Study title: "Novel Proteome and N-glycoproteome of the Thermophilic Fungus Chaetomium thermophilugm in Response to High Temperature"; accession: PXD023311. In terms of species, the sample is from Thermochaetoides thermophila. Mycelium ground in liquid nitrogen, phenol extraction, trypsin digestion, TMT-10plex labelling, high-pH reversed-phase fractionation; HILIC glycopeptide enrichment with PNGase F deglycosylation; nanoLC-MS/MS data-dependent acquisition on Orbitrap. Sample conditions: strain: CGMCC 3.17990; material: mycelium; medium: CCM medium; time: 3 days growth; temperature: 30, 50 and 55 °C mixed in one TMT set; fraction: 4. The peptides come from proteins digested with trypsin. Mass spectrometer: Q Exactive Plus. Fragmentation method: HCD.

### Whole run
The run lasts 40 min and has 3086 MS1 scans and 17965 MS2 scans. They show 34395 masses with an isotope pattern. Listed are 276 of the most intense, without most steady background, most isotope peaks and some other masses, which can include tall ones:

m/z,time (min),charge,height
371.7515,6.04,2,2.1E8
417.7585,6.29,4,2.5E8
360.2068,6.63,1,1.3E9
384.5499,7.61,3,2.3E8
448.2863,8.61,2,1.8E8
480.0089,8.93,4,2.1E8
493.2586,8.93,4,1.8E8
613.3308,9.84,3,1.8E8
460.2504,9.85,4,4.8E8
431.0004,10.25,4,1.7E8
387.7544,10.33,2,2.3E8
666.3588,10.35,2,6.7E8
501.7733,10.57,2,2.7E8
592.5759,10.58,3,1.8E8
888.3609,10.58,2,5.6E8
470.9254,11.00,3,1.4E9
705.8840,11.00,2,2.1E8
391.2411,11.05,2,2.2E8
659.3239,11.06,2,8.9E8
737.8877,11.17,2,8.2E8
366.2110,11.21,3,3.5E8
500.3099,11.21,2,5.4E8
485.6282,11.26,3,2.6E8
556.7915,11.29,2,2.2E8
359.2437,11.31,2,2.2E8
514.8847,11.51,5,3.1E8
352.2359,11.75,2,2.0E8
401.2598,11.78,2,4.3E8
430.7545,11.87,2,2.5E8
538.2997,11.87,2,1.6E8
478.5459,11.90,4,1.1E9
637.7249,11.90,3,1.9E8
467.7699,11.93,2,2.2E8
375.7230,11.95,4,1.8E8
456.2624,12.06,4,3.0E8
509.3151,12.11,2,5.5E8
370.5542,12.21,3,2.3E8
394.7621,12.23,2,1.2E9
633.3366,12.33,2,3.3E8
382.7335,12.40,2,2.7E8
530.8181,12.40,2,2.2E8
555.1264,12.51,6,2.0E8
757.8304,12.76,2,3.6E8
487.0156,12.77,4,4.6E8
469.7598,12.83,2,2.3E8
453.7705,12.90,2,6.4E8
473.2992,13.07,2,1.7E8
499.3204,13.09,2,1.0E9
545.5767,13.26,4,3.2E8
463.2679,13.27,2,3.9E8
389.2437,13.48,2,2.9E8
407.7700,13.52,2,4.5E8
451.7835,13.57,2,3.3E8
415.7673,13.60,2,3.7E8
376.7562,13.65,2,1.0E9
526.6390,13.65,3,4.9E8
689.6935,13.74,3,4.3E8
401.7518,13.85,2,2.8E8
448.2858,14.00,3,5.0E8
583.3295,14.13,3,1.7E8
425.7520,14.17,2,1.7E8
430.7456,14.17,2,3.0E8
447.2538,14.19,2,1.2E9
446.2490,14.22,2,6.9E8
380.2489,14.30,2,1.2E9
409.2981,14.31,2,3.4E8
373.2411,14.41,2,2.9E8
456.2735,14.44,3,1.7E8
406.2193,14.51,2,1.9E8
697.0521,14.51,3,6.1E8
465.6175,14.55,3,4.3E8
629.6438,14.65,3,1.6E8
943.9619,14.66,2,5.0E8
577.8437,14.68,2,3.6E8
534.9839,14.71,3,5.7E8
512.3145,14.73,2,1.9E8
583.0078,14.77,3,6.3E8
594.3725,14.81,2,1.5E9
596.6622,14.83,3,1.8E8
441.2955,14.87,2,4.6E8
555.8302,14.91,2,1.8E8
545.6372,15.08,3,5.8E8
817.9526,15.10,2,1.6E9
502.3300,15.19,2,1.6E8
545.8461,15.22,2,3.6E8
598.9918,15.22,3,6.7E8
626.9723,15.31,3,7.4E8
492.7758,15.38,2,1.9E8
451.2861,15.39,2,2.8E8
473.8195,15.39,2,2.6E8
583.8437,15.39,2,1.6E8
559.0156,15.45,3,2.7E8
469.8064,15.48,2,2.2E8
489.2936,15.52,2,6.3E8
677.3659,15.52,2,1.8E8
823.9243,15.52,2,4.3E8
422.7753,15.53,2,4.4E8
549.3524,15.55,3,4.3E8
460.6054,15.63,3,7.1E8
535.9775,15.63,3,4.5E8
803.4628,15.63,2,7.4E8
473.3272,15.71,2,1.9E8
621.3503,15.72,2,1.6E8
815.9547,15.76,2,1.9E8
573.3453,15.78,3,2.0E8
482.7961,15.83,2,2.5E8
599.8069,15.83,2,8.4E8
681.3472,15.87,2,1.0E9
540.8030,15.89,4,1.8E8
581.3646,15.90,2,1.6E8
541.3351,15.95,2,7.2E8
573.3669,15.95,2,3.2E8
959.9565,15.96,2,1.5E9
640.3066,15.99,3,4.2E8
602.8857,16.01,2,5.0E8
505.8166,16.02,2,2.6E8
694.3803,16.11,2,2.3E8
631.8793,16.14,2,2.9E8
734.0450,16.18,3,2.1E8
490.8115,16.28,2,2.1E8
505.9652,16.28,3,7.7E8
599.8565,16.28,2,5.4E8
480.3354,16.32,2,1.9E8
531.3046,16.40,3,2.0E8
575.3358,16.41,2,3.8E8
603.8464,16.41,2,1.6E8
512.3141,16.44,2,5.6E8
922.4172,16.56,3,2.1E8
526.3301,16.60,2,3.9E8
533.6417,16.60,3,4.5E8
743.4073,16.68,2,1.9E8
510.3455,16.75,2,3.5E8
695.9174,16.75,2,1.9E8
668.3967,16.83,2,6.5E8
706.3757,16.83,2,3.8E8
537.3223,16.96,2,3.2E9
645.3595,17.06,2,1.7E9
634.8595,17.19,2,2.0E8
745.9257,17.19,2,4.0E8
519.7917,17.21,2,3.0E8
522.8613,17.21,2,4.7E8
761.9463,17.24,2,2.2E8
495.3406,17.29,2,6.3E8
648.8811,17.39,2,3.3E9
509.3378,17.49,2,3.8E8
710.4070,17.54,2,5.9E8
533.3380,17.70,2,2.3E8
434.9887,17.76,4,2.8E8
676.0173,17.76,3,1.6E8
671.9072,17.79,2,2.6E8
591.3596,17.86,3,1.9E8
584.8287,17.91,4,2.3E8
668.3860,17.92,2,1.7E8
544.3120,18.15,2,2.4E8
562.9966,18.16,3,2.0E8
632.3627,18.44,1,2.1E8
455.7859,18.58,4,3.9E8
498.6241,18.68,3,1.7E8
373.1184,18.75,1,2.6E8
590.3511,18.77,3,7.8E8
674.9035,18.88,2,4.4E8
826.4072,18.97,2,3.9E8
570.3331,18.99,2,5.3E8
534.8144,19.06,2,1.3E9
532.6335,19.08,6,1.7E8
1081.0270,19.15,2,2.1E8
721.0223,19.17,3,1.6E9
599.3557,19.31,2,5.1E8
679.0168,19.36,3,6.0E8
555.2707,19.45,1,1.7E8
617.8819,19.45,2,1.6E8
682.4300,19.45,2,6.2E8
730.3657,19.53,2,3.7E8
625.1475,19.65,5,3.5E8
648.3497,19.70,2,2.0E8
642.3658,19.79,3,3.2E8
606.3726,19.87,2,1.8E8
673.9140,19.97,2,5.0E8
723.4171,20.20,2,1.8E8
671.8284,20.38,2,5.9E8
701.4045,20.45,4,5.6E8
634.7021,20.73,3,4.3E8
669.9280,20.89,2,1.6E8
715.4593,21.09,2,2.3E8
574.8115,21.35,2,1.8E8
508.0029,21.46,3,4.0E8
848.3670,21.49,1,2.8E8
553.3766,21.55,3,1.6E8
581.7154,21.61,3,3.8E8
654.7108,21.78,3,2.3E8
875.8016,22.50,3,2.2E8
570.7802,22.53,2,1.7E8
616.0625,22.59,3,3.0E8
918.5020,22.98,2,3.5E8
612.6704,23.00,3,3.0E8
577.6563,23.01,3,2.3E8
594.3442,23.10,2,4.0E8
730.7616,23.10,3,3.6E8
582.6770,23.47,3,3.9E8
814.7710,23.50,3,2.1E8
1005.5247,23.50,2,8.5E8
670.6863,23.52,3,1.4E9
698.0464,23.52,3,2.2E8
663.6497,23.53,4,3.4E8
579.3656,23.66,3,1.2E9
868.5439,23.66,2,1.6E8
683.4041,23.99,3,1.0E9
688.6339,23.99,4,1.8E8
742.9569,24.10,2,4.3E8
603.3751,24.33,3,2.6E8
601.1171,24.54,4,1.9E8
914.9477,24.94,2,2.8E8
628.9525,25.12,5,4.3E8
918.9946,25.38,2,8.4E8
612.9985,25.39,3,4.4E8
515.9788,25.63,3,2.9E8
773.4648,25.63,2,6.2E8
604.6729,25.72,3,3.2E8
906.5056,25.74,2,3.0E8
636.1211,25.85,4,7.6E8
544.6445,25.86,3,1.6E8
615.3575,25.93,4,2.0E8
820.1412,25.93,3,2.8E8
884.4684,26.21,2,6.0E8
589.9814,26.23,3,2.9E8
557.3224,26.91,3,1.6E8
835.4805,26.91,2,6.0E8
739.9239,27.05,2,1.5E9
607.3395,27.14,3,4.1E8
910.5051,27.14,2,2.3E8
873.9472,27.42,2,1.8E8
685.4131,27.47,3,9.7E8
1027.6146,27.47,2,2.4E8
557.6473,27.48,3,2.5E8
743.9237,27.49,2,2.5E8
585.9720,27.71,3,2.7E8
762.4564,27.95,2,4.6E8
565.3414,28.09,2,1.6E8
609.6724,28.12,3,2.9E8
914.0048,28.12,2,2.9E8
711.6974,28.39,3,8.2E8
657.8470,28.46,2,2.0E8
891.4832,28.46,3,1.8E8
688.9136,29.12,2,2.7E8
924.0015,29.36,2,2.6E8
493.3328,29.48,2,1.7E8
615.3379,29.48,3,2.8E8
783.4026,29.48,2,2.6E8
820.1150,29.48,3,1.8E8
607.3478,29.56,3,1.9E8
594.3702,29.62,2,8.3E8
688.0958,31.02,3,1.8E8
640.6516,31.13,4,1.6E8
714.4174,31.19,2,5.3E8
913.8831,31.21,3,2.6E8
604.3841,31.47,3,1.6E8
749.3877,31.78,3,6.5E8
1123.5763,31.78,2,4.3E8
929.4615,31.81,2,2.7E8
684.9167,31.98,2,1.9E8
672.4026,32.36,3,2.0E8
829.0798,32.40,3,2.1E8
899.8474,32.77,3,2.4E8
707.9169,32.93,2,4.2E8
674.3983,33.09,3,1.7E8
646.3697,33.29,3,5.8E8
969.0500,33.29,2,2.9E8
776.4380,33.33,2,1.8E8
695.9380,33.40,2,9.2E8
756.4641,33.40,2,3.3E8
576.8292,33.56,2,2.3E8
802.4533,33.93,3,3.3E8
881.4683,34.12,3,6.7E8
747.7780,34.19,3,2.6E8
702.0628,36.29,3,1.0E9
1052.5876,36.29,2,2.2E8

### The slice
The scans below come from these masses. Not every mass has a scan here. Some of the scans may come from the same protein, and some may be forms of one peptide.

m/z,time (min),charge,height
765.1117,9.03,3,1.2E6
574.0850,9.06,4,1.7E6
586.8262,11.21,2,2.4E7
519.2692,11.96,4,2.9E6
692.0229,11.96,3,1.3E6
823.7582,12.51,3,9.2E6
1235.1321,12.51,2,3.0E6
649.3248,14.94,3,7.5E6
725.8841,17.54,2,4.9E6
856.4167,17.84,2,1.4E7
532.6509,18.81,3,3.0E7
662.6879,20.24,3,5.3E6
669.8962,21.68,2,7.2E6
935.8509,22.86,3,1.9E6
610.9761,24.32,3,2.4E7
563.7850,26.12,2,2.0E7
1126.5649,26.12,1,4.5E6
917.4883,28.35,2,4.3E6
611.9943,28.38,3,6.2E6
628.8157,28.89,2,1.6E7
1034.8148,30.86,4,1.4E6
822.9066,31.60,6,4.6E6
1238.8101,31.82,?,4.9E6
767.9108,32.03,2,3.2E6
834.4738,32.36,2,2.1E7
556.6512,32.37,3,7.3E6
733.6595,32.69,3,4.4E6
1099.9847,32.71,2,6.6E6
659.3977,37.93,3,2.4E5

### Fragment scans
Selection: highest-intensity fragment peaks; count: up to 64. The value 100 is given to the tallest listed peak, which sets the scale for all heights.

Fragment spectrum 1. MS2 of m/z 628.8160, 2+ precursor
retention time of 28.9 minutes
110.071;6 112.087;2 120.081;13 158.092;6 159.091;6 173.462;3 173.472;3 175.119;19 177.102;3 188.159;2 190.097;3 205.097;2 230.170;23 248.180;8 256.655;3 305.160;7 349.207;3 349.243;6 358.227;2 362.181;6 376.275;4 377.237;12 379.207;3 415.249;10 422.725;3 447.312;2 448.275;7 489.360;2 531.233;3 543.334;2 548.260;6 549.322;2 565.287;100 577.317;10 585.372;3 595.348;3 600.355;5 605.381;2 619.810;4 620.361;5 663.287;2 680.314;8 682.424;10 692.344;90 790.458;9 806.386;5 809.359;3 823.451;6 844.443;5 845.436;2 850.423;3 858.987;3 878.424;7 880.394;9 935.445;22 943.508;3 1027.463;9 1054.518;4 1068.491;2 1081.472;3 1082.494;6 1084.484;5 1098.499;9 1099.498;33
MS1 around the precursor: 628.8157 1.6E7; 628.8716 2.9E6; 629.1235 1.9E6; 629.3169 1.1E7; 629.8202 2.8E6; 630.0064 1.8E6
Fragment matches:
112.087 → Imm-R-NH3
120.081 → Imm-F
158.092 → y1-NH3
159.091 → Imm-W
175.119 → y1
177.102 → int. GF-CO
205.097 → int. GF
230.170 → whole tag
305.160 → y2-NH3
349.243 → a1
362.181 → y3-NH3
377.237 → b1
379.207 → y3
448.275 → b2
548.260 → y4-NH3
549.322 → a3
565.287 → y4
577.317 → b3
619.810 → precursor-H2O++
663.287 → y5-NH3
680.314 → y5
692.344 → b4
809.359 → y6
850.423 → a5
878.424 → b5
880.394 → y7
935.445 → b6
Possible sequences:
- [+229.1629]-FAEDWGFR: almost certain, 99%
From: tRNA ligase (CTHT_0034810, G0S6G2, Chaetomium thermophilum)

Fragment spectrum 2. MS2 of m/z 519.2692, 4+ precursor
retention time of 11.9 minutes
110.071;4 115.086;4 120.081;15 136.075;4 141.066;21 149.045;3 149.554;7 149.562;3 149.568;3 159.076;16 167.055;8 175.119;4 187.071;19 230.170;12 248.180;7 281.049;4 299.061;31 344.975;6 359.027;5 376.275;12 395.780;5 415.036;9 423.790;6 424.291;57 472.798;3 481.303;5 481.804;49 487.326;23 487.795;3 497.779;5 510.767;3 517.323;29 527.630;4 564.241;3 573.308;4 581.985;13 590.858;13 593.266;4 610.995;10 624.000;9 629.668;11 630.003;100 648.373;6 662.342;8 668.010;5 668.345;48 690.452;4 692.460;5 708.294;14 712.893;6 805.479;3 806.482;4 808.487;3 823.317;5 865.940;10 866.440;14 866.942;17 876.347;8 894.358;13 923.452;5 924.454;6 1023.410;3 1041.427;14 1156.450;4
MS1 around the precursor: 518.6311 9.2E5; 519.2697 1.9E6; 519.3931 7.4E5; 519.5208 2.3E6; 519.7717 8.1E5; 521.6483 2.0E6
Fragment matches:
120.081 → Imm-F
136.075 → Imm-Y
159.076 → a2
187.071 → b2
230.170 → whole tag
376.275 → y1
395.780 → y3++
424.291 → y4++
472.798 → y5-H2O++
481.804 → y5++
517.323 → y6++
527.630 → y10+++
564.241 → int. YRED
581.985 → y11+++
590.858 → y7++
610.995 → y12+++
630.003 → y13+++
648.373 → y8++
668.345 → y14+++
712.893 → y9++
876.347 → b8-H2O
894.358 → b8
1023.410 → b9-H2O
1041.427 → b9
Possible sequences:
- ADGSYREDFADGGK[+229.1629]K[+229.1629]: almost certain, 99%
From: PWWP domain-containing protein (CTHT_0009460, G0S0B8, Chaetomium thermophilum)

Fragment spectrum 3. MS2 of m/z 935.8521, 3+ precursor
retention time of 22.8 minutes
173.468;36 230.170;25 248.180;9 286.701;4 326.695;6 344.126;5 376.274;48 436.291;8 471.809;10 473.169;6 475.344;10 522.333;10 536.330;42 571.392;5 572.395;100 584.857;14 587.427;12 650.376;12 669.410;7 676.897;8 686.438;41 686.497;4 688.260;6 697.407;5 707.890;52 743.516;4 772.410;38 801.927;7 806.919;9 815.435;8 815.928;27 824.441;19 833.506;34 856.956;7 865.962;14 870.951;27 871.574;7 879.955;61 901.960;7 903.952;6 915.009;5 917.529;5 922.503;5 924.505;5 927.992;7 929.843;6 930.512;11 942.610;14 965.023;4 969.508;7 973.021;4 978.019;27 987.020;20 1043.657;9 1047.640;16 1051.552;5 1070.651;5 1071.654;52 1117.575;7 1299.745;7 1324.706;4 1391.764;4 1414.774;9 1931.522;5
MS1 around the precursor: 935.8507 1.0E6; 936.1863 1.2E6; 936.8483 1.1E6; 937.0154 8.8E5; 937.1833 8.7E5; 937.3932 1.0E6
Fragment matches:
230.170 → whole tag
286.701 → y3++
344.126 → int. PMD
376.274 → y1
436.291 → b4++
471.809 → b5++
473.169 → int. EPMD
475.344 → y2
536.330 → b6++
572.395 → y3
584.857 → b7++
587.427 → b1
650.376 → b8++
669.410 → y4-NH3
686.438 → y4
686.497 → b2
688.260 → int. PMDESQ
707.890 → b9++
743.516 → b3
772.410 → b10++
806.919 → b11-H2O++
815.928 → b11++
833.506 → y5
870.951 → b12-H2O++
871.574 → b4
879.955 → b12++
917.529 → y6-NH3
927.992 → b13-NH3++
929.843 → precursor-H2O+++
942.610 → b5
978.019 → b14-H2O++
987.020 → b14++
1043.657 → a6
1047.640 → y7
1051.552 → b15-H2O++
1071.654 → b6
1117.575 → b16++
1299.745 → b8
1391.764 → y10
1414.774 → b9
Possible sequences:
- [+229.1629]-K[+229.1629]VGQAEPMDESQLTFNPVK[+229.1629]: almost certain, 99%
From: Tyrosine--tRNA ligase (CTHT_0059090, G0SD63, Chaetomium thermophilum)

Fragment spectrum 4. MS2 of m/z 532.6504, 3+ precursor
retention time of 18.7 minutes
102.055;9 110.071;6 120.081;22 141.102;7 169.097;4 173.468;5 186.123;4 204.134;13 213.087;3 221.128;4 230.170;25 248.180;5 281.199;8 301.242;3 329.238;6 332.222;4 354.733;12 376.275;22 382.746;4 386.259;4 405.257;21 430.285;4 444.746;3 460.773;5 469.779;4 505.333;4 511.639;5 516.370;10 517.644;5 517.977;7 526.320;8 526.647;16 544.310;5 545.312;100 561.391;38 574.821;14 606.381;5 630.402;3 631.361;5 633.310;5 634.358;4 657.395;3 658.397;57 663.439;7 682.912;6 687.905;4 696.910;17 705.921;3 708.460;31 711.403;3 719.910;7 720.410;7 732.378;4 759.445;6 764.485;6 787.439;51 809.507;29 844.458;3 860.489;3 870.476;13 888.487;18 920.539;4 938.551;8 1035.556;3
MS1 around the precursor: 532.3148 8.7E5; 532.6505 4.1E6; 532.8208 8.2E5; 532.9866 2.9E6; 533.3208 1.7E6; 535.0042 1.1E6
Fragment matches: -
Possible sequences: none found

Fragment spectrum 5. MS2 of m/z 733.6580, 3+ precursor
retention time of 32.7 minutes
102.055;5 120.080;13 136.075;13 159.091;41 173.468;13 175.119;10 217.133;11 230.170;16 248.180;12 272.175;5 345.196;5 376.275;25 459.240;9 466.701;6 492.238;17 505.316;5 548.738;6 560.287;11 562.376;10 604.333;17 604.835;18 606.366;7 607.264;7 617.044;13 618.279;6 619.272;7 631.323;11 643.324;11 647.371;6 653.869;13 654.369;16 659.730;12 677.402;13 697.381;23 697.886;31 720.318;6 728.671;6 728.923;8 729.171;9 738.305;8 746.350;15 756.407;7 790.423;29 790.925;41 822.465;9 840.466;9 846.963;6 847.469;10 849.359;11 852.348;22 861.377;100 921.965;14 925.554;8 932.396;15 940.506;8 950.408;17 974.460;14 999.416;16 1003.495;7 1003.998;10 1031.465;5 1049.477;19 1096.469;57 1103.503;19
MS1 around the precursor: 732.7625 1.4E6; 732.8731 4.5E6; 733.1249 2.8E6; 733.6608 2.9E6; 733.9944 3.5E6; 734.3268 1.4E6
Fragment matches:
102.055 → Imm-E
120.080 → Imm-F
159.091 → Imm-W
175.119 → y1
230.170 → whole tag
459.240 → b2
492.238 → y3
548.738 → y8++
560.287 → b3
607.264 → y4
631.323 → b4
738.305 → y5
746.350 → b5
852.348 → y6
861.377 → b6
974.460 → b7
999.416 → y7
1096.469 → y8
1103.503 → b8
Possible sequences:
- [+229.1629]-NDTADDIEPFNMDWMR: almost certain, 98%
From: D-2-hydroxyglutarate dehydrogenase, mitochondrial (CTHT_0069840, G0SHF5, Chaetomium thermophilum)

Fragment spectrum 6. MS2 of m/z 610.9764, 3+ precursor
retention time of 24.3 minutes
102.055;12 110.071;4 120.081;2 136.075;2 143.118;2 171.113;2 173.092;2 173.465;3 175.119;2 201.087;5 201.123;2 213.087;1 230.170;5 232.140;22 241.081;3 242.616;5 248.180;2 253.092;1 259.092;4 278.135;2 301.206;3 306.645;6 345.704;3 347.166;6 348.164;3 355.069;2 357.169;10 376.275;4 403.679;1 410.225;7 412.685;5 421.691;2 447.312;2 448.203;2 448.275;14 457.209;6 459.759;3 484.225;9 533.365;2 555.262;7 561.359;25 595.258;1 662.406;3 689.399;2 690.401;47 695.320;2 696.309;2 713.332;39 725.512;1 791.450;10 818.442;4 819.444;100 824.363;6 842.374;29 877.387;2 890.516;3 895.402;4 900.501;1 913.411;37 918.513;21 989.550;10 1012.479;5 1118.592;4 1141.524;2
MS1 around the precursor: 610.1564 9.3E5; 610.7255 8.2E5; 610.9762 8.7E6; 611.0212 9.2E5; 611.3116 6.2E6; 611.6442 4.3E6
Fragment matches:
102.055 → Imm-E
110.071 → Imm-H
120.081 → Imm-F
143.118 → int. VA-CO
171.113 → int. VA
173.092 → int. AE-CO
175.119 → y1
201.087 → int. AE
230.170 → whole tag
232.140 → y2
241.081 → int. EE-H2O
242.616 → y4++
253.092 → int. HD
259.092 → int. EE
278.135 → y5++
301.206 → b1
306.645 → y6++
347.166 → y3
348.164 → y7-H2O++
357.169 → y7++
412.685 → y8-H2O++
421.691 → y8++
448.203 → y9-H2O++
448.275 → b2
457.209 → y9++
484.225 → y4
533.365 → a3
555.262 → y5
561.359 → b3
595.258 → y6-NH3
662.406 → a4
690.401 → b4
695.320 → y7-H2O
696.309 → y7-NH3
713.332 → y7
791.450 → a5
819.444 → b5
824.363 → y8-H2O
842.374 → y8
890.516 → a6
895.402 → y9-H2O
900.501 → b6-H2O
913.411 → y9
918.513 → b6
989.550 → b7
1012.479 → y10
1118.592 → b8
1141.524 → y11
Possible sequences:
- [+229.1629]-AFLEEVAETGAHDGR: almost certain, 99%
From: tRNA ligase (CTHT_0034810, G0S6G2, Chaetomium thermophilum)

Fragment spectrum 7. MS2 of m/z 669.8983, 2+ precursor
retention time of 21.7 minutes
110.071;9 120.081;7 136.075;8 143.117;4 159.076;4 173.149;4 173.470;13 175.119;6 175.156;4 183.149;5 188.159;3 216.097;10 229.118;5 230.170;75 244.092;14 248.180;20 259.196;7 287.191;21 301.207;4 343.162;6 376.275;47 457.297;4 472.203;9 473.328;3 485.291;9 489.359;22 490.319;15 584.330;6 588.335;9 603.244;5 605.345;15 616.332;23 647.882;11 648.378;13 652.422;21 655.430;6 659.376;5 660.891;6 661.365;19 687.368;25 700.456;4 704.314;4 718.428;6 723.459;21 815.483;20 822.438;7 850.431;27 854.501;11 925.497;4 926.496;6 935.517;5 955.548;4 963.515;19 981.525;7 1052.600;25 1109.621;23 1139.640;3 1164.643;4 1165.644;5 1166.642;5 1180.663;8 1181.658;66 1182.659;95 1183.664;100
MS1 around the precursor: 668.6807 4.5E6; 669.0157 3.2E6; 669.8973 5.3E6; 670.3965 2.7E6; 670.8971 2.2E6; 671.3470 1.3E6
Fragment matches:
136.075 → Imm-Y
230.170 → whole tag
259.196 → a1
287.191 → b1
376.275 → y1
457.297 → a3
485.291 → b3
489.359 → y2
588.335 → a4
616.332 → b4
652.422 → y3
659.376 → a5
660.891 → precursor-H2O++
687.368 → b5
723.459 → y4
822.438 → a6
850.431 → b6
854.501 → y5
935.517 → a7
955.548 → y6
963.515 → b7
1052.600 → y7
Possible sequences:
- [+229.1629]-GPTMAYLK[+229.1629]: almost certain, 99%
From: lytic cellulose monooxygenase (C4-dehydrogenating) (CTHT_0068920, G0SH69, Chaetomium thermophilum)

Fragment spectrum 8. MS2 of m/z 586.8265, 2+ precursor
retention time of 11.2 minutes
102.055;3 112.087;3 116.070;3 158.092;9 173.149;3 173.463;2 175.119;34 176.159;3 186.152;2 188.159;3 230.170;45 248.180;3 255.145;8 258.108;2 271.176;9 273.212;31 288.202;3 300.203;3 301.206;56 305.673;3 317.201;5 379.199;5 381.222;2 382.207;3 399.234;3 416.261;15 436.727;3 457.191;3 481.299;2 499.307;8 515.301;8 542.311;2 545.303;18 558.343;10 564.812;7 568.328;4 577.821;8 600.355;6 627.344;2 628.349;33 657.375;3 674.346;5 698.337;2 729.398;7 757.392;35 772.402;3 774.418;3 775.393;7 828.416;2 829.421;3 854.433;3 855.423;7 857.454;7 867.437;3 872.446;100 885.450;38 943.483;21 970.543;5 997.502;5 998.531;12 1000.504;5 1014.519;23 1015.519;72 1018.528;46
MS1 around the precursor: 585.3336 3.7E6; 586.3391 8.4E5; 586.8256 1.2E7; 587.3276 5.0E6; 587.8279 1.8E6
Fragment matches:
102.055 → Imm-E
112.087 → Imm-R-NH3
158.092 → y1-NH3
175.119 → y1
230.170 → whole tag
258.108 → int. EQ
271.176 → y2-NH3
273.212 → a1
288.202 → y2
301.206 → b1
379.199 → y6-H2O++
399.234 → y3-NH3
416.261 → y3
436.727 → y7++
457.191 → int. PTEE
481.299 → b3-H2O
499.307 → b3
545.303 → y4
577.821 → precursor-H2O++
600.355 → a4
628.349 → b4
674.346 → y5
698.337 → int. PTEEQL
729.398 → a5
757.392 → b5
775.393 → y6
854.433 → y7-H2O
855.423 → y7-NH3
857.454 → a6
867.437 → b6-H2O
872.446 → y7
885.450 → b6
970.543 → a7
998.531 → b7
Possible sequences:
- [+229.1629]-APTEEQLR: almost certain, 99%
From: Putative transcription elongation factor (CTHT_0060860, G0SF55, Chaetomium thermophilum)

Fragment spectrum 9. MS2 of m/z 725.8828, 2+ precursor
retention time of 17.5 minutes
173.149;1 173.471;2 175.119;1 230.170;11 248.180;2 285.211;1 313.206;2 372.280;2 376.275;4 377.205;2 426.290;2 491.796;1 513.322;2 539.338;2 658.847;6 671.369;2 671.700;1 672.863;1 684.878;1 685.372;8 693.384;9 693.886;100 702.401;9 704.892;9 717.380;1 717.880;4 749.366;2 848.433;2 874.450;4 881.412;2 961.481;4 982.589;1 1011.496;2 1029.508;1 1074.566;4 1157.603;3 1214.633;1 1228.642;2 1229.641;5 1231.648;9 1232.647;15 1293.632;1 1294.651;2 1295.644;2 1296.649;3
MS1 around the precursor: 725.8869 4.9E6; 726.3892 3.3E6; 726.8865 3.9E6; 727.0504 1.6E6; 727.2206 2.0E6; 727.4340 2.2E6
Fragment matches:
230.170 → whole tag
376.275 → y1
377.205 → b1
426.290 → b2-CH4SO
513.322 → b3-CH4SO
539.338 → y2
685.372 → y3-NH3
693.886 → precursor-CH4SO++
702.401 → y3
749.366 → b5
848.433 → b6-CH4SO
874.450 → y5
961.481 → y6
1011.496 → b7-CH4SO
1074.566 → y7
Possible sequences:
- [+229.1629]-M[+15.9949]LSGDYYK[+229.1629]: almost certain, 99%
From: 6-phosphogluconate dehydrogenase NADP-binding domain-containing protein (CTHT_0032980, G0S5H5, Chaetomium thermophilum)

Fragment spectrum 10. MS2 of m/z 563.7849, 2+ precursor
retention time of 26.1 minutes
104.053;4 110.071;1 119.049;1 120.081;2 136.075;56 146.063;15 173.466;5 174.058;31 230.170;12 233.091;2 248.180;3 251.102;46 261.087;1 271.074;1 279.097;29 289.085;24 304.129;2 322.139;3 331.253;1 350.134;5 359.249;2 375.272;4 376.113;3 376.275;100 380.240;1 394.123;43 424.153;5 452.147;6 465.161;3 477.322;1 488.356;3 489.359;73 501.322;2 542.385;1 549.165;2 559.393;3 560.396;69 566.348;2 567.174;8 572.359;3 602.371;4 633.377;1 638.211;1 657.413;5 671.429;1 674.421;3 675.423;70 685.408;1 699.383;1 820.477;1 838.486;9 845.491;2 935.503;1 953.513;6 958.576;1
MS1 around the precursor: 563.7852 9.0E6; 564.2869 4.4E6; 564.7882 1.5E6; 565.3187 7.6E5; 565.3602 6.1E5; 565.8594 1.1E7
Fragment matches:
104.053 → Imm-M
136.075 → Imm-Y
146.063 → a1
174.058 → b1
230.170 → whole tag
251.102 → int. DY-CO
261.087 → a2
271.074 → b2-H2O
279.097 → int. DY
289.085 → b2
350.134 → int. YDA
359.249 → y1-NH3
376.275 → y1
394.123 → int. DYD
424.153 → a3
452.147 → b3
465.161 → int. DYDA
489.359 → y2
542.385 → y3-H2O
549.165 → b4-H2O
560.396 → y3
567.174 → b4
638.211 → b5
657.413 → y4-H2O
675.423 → y4
820.477 → y5-H2O
838.486 → y5
935.503 → y6-H2O
953.513 → y6
Possible sequences:
- [+42.0106]-MDYDALK[+229.1629]: almost certain, 99%
From: Protein transport protein SEC23 (CTHT_0066370, G0SGH7, Chaetomium thermophilum)

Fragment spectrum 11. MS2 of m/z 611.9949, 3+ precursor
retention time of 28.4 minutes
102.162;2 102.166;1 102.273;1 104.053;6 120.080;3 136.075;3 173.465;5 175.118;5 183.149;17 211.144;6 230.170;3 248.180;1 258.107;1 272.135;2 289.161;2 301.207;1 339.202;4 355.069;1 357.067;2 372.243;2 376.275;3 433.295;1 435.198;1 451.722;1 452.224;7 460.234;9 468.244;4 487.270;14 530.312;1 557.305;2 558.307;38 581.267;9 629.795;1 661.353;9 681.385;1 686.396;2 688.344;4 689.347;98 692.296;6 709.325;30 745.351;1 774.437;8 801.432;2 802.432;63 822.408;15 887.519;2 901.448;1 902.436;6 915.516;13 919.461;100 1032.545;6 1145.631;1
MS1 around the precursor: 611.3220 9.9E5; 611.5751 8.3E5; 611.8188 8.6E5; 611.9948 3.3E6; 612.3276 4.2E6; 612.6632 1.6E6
Fragment matches:
104.053 → Imm-M
136.075 → Imm-Y
175.118 → y1
183.149 → int. LP-CO
211.144 → int. LP
230.170 → whole tag
258.107 → int. QE
272.135 → y2-NH3
289.161 → y2
301.207 → b1
339.202 → int. PIQ
372.243 → b2
435.198 → y3-NH3
451.722 → y7-NH3++
452.224 → y3
460.234 → y7++
468.244 → int. PIQE
487.270 → b3
530.312 → a4
558.307 → b4
581.267 → y4
661.353 → a5
689.347 → b5
692.296 → y5-NH3
709.325 → y5
745.351 → int. PIQEYN
774.437 → a6
802.432 → b6
822.408 → y6
887.519 → a7
901.448 → y7-H2O
902.436 → y7-NH3
915.516 → b7
919.461 → y7
1032.545 → y8
1145.631 → y9
Possible sequences:
- [+229.1629]-AADAMLLPIQEYNR: almost certain, 99%
From: KOW domain-containing protein (CTHT_0013660, G0S1H9, Chaetomium thermophilum)

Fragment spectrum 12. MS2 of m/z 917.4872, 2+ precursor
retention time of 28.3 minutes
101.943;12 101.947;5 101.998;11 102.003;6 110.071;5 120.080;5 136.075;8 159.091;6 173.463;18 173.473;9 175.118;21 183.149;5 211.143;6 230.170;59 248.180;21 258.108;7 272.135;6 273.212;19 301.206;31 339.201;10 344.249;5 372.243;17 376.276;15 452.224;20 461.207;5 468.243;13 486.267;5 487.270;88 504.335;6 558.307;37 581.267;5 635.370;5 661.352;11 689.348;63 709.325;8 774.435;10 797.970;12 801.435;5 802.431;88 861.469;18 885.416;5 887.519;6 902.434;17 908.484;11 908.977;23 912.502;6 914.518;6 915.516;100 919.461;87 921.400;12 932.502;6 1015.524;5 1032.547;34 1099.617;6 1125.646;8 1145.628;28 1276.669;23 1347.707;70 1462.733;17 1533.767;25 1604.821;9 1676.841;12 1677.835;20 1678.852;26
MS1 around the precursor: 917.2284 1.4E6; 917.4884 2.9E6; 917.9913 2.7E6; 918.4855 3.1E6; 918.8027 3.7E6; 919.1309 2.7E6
Same neutral mass as scan 11, at another charge and at about the same time. The peaks in common include scan 11's b7, y1, y3, y4, y5, y7, y8 and y9.
Fragment matches:
136.075 → Imm-Y
175.118 → y1
183.149 → int. LP-CO
211.143 → int. LP
230.170 → whole tag
258.108 → int. QE
272.135 → y2-NH3
273.212 → a1
301.206 → b1
339.201 → int. PIQ
344.249 → a2
372.243 → b2
452.224 → y3
468.243 → int. PIQE
487.270 → b3
558.307 → b4
581.267 → y4
661.352 → a5
689.348 → b5
709.325 → y5
774.435 → a6
802.431 → b6
887.519 → a7
902.434 → y7-NH3
908.484 → precursor-H2O++
908.977 → precursor-NH3++
915.516 → b7
919.461 → y7
1015.524 → y8-NH3
1032.547 → y8
1125.646 → b9
1145.628 → y9
1276.669 → y10
1347.707 → y11
1462.733 → y12
1533.767 → y13
Possible sequences:
- [+229.1629]-AADAMLLPIQEYNR: almost certain, 99%
From: KOW domain-containing protein (CTHT_0013660, G0S1H9, Chaetomium thermophilum)

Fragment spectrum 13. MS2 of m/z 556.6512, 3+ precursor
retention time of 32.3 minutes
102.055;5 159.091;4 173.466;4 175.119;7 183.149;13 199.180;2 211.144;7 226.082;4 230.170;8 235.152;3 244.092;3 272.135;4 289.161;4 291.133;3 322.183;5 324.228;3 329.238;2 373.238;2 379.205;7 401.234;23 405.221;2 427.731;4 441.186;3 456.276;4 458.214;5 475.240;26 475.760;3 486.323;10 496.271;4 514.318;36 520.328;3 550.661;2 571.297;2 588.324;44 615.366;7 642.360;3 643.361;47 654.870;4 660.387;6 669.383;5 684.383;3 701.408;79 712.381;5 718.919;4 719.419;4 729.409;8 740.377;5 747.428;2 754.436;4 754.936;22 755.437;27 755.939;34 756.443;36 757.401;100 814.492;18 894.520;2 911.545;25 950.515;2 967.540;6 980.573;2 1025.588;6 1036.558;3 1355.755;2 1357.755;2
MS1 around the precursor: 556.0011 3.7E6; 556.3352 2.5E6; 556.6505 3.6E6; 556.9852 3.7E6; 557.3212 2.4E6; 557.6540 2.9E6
Fragment matches:
102.055 → Imm-E
159.091 → Imm-W
175.119 → y1
183.149 → int. PL-CO
211.144 → int. PL
226.082 → int. EN-H2O
230.170 → whole tag
244.092 → int. EN
272.135 → y2-NH3
289.161 → y2
324.228 → int. PLL
373.238 → a2
401.234 → b2
456.276 → y7++
458.214 → y3-NH3
475.240 → y3
486.323 → a3
514.318 → b3
571.297 → y4-NH3
588.324 → y4
615.366 → a4
643.361 → b4
684.383 → y5-NH3
701.408 → y5
729.409 → a5
740.377 → b5-NH3
757.401 → b5
814.492 → y6
894.520 → y7-NH3
911.545 → y7
950.515 → b7-NH3
967.540 → b7
1025.588 → y8
Possible sequences:
- [+229.1629]-GNLENPLLLWNR: almost certain, 99%
From: 6-phosphogluconate dehydrogenase NADP-binding domain-containing protein (CTHT_0032980, G0S5H5, Chaetomium thermophilum)

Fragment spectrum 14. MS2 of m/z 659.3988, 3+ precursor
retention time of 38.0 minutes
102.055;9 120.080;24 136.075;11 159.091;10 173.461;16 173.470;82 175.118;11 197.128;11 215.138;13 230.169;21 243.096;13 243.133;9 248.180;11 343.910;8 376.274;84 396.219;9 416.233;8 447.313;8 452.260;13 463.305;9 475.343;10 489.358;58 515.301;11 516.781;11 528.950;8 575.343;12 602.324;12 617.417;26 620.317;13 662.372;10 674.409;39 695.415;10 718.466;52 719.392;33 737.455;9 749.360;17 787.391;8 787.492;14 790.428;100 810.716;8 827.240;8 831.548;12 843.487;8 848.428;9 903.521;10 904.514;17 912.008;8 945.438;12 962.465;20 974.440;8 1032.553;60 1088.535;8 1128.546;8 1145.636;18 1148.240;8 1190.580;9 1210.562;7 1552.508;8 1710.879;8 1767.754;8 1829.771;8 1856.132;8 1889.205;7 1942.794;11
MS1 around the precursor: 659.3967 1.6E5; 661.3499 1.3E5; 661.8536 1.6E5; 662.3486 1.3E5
Fragment matches:
102.055 → Imm-E
120.080 → Imm-F
197.128 → int. LT-H2O
215.138 → int. LT
230.169 → whole tag
243.133 → int. IE
376.274 → y1
416.233 → b2
489.358 → y2
515.301 → b3
617.417 → y3
662.372 → b4
718.466 → y4
719.392 → b5
790.428 → b6
831.548 → y5
1032.553 → b8
1145.636 → b9
Possible sequences:
- [+229.1629]-ADVFGAIELLTQLK[+229.1629]: almost certain, 99%
From: Uncharacterized protein (CTHT_0058310, G0SCT0, Chaetomium thermophilum)

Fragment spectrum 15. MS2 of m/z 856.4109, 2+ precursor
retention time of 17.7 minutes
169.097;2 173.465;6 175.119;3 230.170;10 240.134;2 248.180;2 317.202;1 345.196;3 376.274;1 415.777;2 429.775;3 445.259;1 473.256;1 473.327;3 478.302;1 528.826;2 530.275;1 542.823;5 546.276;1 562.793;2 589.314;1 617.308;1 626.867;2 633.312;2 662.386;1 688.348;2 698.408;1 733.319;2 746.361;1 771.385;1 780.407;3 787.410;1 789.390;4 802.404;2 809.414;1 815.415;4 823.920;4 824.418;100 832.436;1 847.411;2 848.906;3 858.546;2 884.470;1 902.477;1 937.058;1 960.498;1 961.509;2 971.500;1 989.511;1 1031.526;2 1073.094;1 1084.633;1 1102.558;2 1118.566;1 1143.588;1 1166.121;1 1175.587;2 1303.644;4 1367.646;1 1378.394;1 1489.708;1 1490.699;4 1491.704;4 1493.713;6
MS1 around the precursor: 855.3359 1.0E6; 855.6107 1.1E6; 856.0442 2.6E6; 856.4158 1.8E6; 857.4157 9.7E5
Fragment matches:
175.119 → y1
230.170 → whole tag
317.202 → a1
345.196 → b1
445.259 → a3
473.256 → b3
530.275 → b4
589.314 → a5
617.308 → b5
688.348 → b6
746.361 → y8-CH4SO
771.385 → b7-H2O
789.390 → b7
824.418 → precursor-CH4SO++
847.411 → precursor-H2O++
884.470 → b8-H2O
902.477 → b8
960.498 → y10-CH4SO
961.509 → a9
971.500 → b9-H2O
989.511 → b9
1031.526 → y11-CH4SO
1118.566 → y12-CH4SO
1175.587 → y13-CH4SO
1303.644 → y15-CH4SO
1367.646 → y15
Possible sequences:
- [+229.1629]-DGAGSATLSMAM[+15.9949]AGAR: about even, 50%
- [+229.1629]-DGAGSATLSM[+15.9949]AMAGAR: about even, 40%
Positional isomers that this scan does not fully resolve.
From: Malate dehydrogenase (CTHT_0032190, G0S4Z3, Chaetomium thermophilum)

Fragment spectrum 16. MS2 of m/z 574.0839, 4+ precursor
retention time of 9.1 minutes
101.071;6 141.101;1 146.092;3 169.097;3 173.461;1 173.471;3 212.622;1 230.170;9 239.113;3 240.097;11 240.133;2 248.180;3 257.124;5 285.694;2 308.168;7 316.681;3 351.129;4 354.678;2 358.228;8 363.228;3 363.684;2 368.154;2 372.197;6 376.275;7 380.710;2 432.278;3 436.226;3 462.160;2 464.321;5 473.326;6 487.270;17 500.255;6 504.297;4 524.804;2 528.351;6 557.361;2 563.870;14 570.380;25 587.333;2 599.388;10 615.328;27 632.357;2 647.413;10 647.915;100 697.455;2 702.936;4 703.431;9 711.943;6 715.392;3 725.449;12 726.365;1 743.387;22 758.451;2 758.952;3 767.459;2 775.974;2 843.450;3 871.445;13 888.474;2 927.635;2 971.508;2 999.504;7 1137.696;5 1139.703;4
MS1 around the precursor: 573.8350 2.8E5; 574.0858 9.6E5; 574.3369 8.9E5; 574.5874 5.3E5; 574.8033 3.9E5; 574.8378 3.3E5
Fragment matches:
101.071 → Imm-Q
141.101 → int. PA-CO
169.097 → int. PA
230.170 → whole tag
240.133 → int. PAA
257.124 → int. QQ
285.694 → y3++
358.228 → b1
376.275 → y1
432.278 → y8+++
464.321 → y4++
473.326 → y2
487.270 → b2
528.351 → y5++
557.361 → int. AQK[+229.1629]
563.870 → y6++
570.380 → y3
587.333 → a3
599.388 → y7++
615.328 → b3
647.915 → y8++
703.431 → y9-NH3++
711.943 → y9++
715.392 → a4
725.449 → int. PAAQK[+229.1629]
726.365 → b4-NH3
743.387 → b4
767.459 → y10-NH3++
775.974 → y10++
843.450 → a5
871.445 → b5
927.635 → y4
971.508 → a6
999.504 → b6
Possible sequences:
- [+229.1629]-QEQQQQPAAQK[+229.1629]PPK[+229.1629]: almost certain, 99%
From: tRNA ligase (CTHT_0034810, G0S6G2, Chaetomium thermophilum)

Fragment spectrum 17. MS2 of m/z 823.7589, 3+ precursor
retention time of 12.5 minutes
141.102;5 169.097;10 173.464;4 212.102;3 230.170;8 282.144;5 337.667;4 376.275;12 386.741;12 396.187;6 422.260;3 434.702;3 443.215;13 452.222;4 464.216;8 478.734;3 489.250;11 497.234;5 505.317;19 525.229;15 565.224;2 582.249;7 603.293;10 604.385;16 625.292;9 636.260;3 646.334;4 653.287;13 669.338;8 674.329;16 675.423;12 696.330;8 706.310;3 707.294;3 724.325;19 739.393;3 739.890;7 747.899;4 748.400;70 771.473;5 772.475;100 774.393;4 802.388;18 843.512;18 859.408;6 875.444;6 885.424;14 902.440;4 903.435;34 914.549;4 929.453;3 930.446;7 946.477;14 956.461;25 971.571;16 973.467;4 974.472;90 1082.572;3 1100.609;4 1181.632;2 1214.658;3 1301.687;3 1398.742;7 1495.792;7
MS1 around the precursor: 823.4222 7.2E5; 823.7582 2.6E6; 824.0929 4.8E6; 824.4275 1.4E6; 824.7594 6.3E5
Fragment matches:
141.102 → int. AP-CO
169.097 → int. AP
230.170 → whole tag
282.144 → int. PPS
376.275 → y1
386.741 → y5++
396.187 → int. PPSN
422.260 → y6++
489.250 → b3
505.317 → y2
525.229 → int. PPSNE
582.249 → int. PPSNEG
603.293 → b4
604.385 → y3
646.334 → a5
674.329 → b5
675.423 → y4
739.393 → y13-H2O++
739.890 → y13-NH3++
748.400 → y13++
772.475 → y5
774.393 → a6
802.388 → b6
843.512 → y6
875.444 → a7
885.424 → b7-H2O
903.435 → b7
914.549 → y7
946.477 → a8
956.461 → b8-H2O
971.571 → y8
974.472 → b8
1100.609 → y9
1214.658 → y10
1301.687 → y11
1398.742 → y12
1495.792 → y13
Possible sequences:
- [+229.1629]-SGDNAQTAPPSNEGAAPAVEK[+229.1629]: almost certain, 99%
From: PWWP domain-containing protein (CTHT_0009460, G0S0B8, Chaetomium thermophilum)

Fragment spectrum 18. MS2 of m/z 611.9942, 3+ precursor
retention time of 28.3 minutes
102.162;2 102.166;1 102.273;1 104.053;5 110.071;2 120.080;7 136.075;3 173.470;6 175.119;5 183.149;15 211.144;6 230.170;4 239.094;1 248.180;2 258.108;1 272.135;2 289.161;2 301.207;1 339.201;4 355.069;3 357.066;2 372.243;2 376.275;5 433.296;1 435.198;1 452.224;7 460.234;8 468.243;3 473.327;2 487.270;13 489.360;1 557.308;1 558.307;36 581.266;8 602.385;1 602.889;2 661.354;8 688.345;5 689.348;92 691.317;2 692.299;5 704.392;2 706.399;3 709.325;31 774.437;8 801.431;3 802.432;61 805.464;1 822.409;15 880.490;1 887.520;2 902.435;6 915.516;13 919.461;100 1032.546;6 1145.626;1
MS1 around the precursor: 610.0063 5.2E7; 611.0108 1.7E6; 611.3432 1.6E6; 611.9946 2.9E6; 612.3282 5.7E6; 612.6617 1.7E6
The same neutral mass as scan 12, in a different charge state and at about the same time. The peaks in common include that scan's b7, y1, y3, y4, y5, y7, y8 and y9.
Fragment matches:
104.053 → Imm-M
136.075 → Imm-Y
175.119 → y1
183.149 → int. LP-CO
211.144 → int. LP
230.170 → whole tag
258.108 → int. QE
272.135 → y2-NH3
289.161 → y2
301.207 → b1
339.201 → int. PIQ
372.243 → b2
435.198 → y3-NH3
452.224 → y3
460.234 → y7++
468.243 → int. PIQE
487.270 → b3
558.307 → b4
581.266 → y4
661.354 → a5
689.348 → b5
691.317 → y5-H2O
692.299 → y5-NH3
709.325 → y5
774.437 → a6
802.432 → b6
822.409 → y6
887.520 → a7
902.435 → y7-NH3
915.516 → b7
919.461 → y7
1032.546 → y8
1145.626 → y9
Possible sequences:
- [+229.1629]-AADAMLLPIQEYNR: almost certain, 99%
From: KOW domain-containing protein (CTHT_0013660, G0S1H9, Chaetomium thermophilum)

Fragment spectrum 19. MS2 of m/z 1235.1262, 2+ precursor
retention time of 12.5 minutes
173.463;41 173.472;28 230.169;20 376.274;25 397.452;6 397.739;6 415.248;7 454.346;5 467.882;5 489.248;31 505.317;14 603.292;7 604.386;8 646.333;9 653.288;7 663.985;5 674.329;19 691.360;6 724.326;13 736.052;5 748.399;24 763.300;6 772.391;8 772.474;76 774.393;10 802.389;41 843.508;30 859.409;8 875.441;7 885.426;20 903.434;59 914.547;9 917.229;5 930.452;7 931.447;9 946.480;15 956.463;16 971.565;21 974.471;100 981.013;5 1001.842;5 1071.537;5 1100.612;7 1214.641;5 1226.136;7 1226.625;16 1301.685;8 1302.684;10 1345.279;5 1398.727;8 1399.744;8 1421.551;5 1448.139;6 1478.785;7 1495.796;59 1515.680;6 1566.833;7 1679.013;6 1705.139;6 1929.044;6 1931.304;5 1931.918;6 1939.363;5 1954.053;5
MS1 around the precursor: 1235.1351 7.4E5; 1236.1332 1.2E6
Same neutral mass as scan 17, in a different charge state and at about the same time. Shared peaks include that scan's y6, y7, y8, y9, y11, y12, y13 and y13++.
Fragment matches:
230.169 → whole tag
376.274 → y1
489.248 → b3
505.317 → y2
603.292 → b4
604.386 → y3
646.333 → a5
674.329 → b5
691.360 → y12-NH3++
748.399 → y13++
772.474 → y5
774.393 → a6
802.389 → b6
843.508 → y6
875.441 → a7
885.426 → b7-H2O
903.434 → b7
914.547 → y7
946.480 → a8
956.463 → b8-H2O
971.565 → y8
974.471 → b8
1100.612 → y9
1226.136 → precursor-H2O++
1226.625 → precursor-NH3++
1301.685 → y11
1302.684 → y11 isotope
1398.727 → y12
1495.796 → y13
1566.833 → y14
Possible sequences:
- [+229.1629]-SGDNAQTAPPSNEGAAPAVEK[+229.1629]: almost certain, 99%
From: PWWP domain-containing protein (CTHT_0009460, G0S0B8, Chaetomium thermophilum)

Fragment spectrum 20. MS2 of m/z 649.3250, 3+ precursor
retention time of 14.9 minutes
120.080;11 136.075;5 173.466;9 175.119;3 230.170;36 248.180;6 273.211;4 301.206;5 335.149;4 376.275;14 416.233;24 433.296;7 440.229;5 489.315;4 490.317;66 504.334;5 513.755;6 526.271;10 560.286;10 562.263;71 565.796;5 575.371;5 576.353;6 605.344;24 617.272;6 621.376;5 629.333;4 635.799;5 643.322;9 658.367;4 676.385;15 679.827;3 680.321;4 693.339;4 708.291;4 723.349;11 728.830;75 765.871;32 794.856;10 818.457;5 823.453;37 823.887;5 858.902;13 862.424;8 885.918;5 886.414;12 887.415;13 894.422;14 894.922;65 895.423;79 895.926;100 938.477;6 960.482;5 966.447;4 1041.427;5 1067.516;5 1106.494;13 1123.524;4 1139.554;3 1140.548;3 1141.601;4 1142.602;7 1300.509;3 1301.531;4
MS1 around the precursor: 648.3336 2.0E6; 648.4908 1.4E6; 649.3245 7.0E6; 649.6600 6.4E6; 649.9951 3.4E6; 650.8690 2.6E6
Fragment matches:
120.080 → Imm-F
136.075 → Imm-Y
230.170 → whole tag
273.211 → a1
301.206 → b1
376.275 → y1
416.233 → b2
433.296 → y2
440.229 → b6++
490.317 → y3
560.286 → b4
562.263 → b8++
605.344 → y4
635.799 → b9++
643.322 → precursor-H2O+++
658.367 → y5-H2O
676.385 → y5
723.349 → b5
728.830 → b11++
765.871 → y12++
823.453 → y6
862.424 → b6-NH3
938.477 → y7
1067.516 → y8
1106.494 → b8-NH3
1123.524 → b8
Possible sequences:
- [+229.1629]-ADGSYREDFADGGK[+229.1629]: almost certain, 99%
From: PWWP domain-containing protein (CTHT_0009460, G0S0B8, Chaetomium thermophilum)

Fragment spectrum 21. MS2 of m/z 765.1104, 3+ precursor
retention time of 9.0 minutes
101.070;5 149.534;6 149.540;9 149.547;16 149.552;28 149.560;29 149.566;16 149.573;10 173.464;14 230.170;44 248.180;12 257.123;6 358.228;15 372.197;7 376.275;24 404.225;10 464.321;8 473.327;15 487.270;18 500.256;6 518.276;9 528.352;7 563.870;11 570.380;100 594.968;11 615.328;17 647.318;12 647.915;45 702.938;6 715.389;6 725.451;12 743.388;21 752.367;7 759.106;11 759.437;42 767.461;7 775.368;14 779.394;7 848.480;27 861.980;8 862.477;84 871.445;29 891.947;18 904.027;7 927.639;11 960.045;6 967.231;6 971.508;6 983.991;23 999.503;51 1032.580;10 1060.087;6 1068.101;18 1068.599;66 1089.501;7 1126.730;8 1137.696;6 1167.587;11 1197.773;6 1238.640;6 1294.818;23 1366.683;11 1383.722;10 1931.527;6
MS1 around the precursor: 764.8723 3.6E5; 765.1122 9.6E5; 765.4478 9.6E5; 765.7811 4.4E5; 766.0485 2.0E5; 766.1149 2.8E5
The same neutral mass as scan 16, at another charge and at about the same time. The peaks in common include scan 16's y1, y2, y3, y4, y4++, y5++, y6++ and y8++.
Fragment matches:
101.070 → Imm-Q
230.170 → whole tag
257.123 → int. QQ
358.228 → b1
376.275 → y1
464.321 → y4++
473.327 → y2
487.270 → b2
528.352 → y5++
563.870 → y6++
570.380 → y3
615.328 → b3
647.915 → y8++
715.389 → a4
725.451 → int. PAAQK[+229.1629]
743.388 → b4
759.106 → precursor-H2O+++
759.437 → precursor-NH3+++
767.461 → y10-NH3++
862.477 → b11++
871.445 → b5
904.027 → y12++
927.639 → y4
960.045 → y13-NH3++
971.508 → a6
999.503 → b6
1126.730 → y6
1167.587 → b8
1197.773 → y7
1238.640 → b9
1294.818 → y8
1366.683 → b10
Possible sequences:
- [+229.1629]-QEQQQQPAAQK[+229.1629]PPK[+229.1629]: almost certain, 99%
From: tRNA ligase (CTHT_0034810, G0S6G2, Chaetomium thermophilum)

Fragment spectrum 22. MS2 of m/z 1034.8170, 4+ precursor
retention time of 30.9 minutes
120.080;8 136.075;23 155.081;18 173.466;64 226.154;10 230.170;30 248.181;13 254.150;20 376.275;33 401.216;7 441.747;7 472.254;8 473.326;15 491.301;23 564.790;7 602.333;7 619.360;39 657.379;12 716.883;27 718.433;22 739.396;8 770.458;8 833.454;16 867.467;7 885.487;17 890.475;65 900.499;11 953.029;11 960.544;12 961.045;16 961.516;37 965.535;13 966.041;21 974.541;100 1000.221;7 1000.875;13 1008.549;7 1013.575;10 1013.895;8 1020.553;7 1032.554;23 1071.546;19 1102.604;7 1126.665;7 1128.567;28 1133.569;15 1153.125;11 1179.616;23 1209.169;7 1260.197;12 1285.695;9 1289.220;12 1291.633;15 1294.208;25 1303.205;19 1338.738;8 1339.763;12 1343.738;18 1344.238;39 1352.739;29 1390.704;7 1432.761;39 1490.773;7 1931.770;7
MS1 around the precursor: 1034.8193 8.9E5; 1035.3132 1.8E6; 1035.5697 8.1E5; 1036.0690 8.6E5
Fragment matches:
120.080 → Imm-F
136.075 → Imm-Y
155.081 → int. PG
230.170 → whole tag
254.150 → int. VPG
376.275 → y1
401.216 → int. PGVF
472.254 → y7-H2O++
491.301 → y2
602.333 → y3-NH3
619.360 → y3
657.379 → b4
716.883 → y12++
718.433 → y4
770.458 → b5
833.454 → y5
867.467 → b6-H2O
885.487 → b6
890.475 → y6
961.516 → y7
965.535 → b14-H2O++
966.041 → b14-H2O++ isotope
974.541 → b14++
1032.554 → y8
1071.546 → b8
1128.567 → b9
1179.616 → y9
1209.169 → b19++
1291.633 → b10
1294.208 → b21-H2O++
1303.205 → b21++
1343.738 → b22-H2O++
1344.238 → b22-NH3++
1352.739 → b22++
1390.704 → b11
1432.761 → y12
Possible sequences:
- [+229.1629]-GQLELDADGYVVTK[+229.1629]PGTTLTSVPGVFAAGDVQDK[+229.1629]: almost certain, 99%
From: thioredoxin-disulfide reductase (NADPH) (CTHT_0059240, G0SD78, Chaetomium thermophilum)

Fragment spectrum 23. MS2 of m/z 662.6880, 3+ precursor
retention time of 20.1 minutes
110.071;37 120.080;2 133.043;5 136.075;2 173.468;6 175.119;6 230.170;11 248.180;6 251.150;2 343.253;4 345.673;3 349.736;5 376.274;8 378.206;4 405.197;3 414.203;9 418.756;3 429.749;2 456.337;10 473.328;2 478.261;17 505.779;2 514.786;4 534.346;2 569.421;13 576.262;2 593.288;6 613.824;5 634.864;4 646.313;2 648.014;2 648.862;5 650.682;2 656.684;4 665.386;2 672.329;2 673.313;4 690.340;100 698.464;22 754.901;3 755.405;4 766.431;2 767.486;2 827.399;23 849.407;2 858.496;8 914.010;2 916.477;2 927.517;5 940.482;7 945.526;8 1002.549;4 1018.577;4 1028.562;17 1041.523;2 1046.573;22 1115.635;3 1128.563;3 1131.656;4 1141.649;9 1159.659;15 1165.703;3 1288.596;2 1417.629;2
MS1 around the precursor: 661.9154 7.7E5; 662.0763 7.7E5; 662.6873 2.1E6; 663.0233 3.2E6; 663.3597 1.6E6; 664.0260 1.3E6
Fragment matches:
110.071 → Imm-H
133.043 → Imm-C(cam)
175.119 → y1
230.170 → whole tag
251.150 → int. LH
343.253 → b1
345.673 → y6++
405.197 → y7-H2O++
414.203 → y7++
456.337 → b2
478.261 → y4
569.421 → b3
576.262 → y5-NH3
593.288 → y5
648.862 → b9++
656.684 → precursor-H2O+++
672.329 → y6-H2O
673.313 → y6-NH3
690.340 → y6
698.464 → b4
754.901 → b11++
755.405 → b11++ isotope
827.399 → y7
858.496 → b5
927.517 → b6-H2O
940.482 → y8
945.526 → b6
1018.577 → a7
1028.562 → b7-H2O
1041.523 → y9
1046.573 → b7
1128.563 → y10
1131.656 → a8
1141.649 → b8-H2O
1159.659 → b8
1288.596 → y11
1417.629 → y12
Possible sequences:
- [+229.1629]-LIIEC[+57.0215]STLHPDTTTR: almost certain, 99%
From: 6-phosphogluconate dehydrogenase NADP-binding domain-containing protein (CTHT_0032980, G0S5H5, Chaetomium thermophilum)

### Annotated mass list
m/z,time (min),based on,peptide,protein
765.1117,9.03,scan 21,[+229.1629]-QEQQQQPAAQK[+229.1629]PPK[+229.1629],tRNA ligase (G0S6G2)
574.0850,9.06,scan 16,[+229.1629]-QEQQQQPAAQK[+229.1629]PPK[+229.1629],tRNA ligase (G0S6G2)
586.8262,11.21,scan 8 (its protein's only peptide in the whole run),[+229.1629]-APTEEQLR,Putative transcription elongation factor (G0SF55) (rests on one peptide)
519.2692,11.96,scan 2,ADGSYREDFADGGK[+229.1629]K[+229.1629],PWWP domain-containing protein (G0S0B8)
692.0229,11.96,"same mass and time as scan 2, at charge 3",ADGSYREDFADGGK[+229.1629]K[+229.1629],PWWP domain-containing protein (G0S0B8)
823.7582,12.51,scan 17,[+229.1629]-SGDNAQTAPPSNEGAAPAVEK[+229.1629],PWWP domain-containing protein (G0S0B8)
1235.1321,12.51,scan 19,[+229.1629]-SGDNAQTAPPSNEGAAPAVEK[+229.1629],PWWP domain-containing protein (G0S0B8)
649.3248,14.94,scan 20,[+229.1629]-ADGSYREDFADGGK[+229.1629],PWWP domain-containing protein (G0S0B8)
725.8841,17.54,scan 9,[+229.1629]-M[+15.9949]LSGDYYK[+229.1629],6-phosphogluconate dehydrogenase NADP-binding domain-containing protein (G0S5H5)
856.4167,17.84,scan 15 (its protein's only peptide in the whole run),[+229.1629]-DGAGSATLSMAM[+15.9949]AGAR (site uncertain),Malate dehydrogenase (G0S4Z3) (rests on one peptide)
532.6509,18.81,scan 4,no label,-
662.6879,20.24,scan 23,[+229.1629]-LIIEC[+57.0215]STLHPDTTTR,6-phosphogluconate dehydrogenase NADP-binding domain-containing protein (G0S5H5)
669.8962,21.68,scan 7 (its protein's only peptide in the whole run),[+229.1629]-GPTMAYLK[+229.1629],lytic cellulose monooxygenase (C4-dehydrogenating) (G0SH69) (rests on one peptide)
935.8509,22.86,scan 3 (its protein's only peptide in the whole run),[+229.1629]-K[+229.1629]VGQAEPMDESQLTFNPVK[+229.1629],Tyrosine--tRNA ligase (G0SD63) (rests on one peptide)
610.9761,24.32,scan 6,[+229.1629]-AFLEEVAETGAHDGR,tRNA ligase (G0S6G2)
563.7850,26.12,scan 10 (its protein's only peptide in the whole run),[+42.0106]-MDYDALK[+229.1629],Protein transport protein SEC23 (G0SGH7) (rests on one peptide)
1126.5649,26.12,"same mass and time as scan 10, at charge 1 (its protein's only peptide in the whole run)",[+42.0106]-MDYDALK[+229.1629],Protein transport protein SEC23 (G0SGH7) (rests on one peptide)
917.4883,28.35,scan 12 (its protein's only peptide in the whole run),[+229.1629]-AADAMLLPIQEYNR,KOW domain-containing protein (G0S1H9) (rests on one peptide)
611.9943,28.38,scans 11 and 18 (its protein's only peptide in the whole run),[+229.1629]-AADAMLLPIQEYNR,KOW domain-containing protein (G0S1H9) (rests on one peptide)
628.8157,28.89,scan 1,[+229.1629]-FAEDWGFR,tRNA ligase (G0S6G2)
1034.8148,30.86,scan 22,[+229.1629]-GQLELDADGYVVTK[+229.1629]PGTTLTSVPGVFAAGDVQDK[+229.1629],thioredoxin-disulfide reductase (NADPH) (G0SD78)
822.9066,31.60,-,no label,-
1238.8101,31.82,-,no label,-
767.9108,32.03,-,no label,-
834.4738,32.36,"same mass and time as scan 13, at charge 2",[+229.1629]-GNLENPLLLWNR,6-phosphogluconate dehydrogenase NADP-binding domain-containing protein (G0S5H5)
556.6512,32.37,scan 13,[+229.1629]-GNLENPLLLWNR,6-phosphogluconate dehydrogenase NADP-binding domain-containing protein (G0S5H5)
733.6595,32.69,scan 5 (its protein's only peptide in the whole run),[+229.1629]-NDTADDIEPFNMDWMR,"D-2-hydroxyglutarate dehydrogenase, mitochondrial (G0SHF5) (rests on one peptide)"
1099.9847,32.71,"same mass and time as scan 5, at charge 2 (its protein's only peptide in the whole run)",[+229.1629]-NDTADDIEPFNMDWMR,"D-2-hydroxyglutarate dehydrogenase, mitochondrial (G0SHF5) (rests on one peptide)"
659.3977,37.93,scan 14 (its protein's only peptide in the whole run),[+229.1629]-ADVFGAIELLTQLK[+229.1629],Uncharacterized protein (G0SCT0) (rests on one peptide)

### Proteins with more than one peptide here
- Scans 1, 6, 16 and 21: 3 peptides of tRNA ligase (CTHT_0034810, G0S6G2, Chaetomium thermophilum). These scans cover residues 261-268, 283-297 and 640-653 of its 846 residues.
- Scans 2, 17, 19 and 20: 3 peptides of PWWP domain-containing protein (CTHT_0009460, G0S0B8, Chaetomium thermophilum). These scans cover residues 2-22 and 184-198 of its 544 residues.
- Scans 9, 13 and 23: 3 peptides of 6-phosphogluconate dehydrogenase NADP-binding domain-containing protein (CTHT_0032980, G0S5H5, Chaetomium thermophilum). These scans cover residues 25-36, 96-110 and 230-237 of its 428 residues.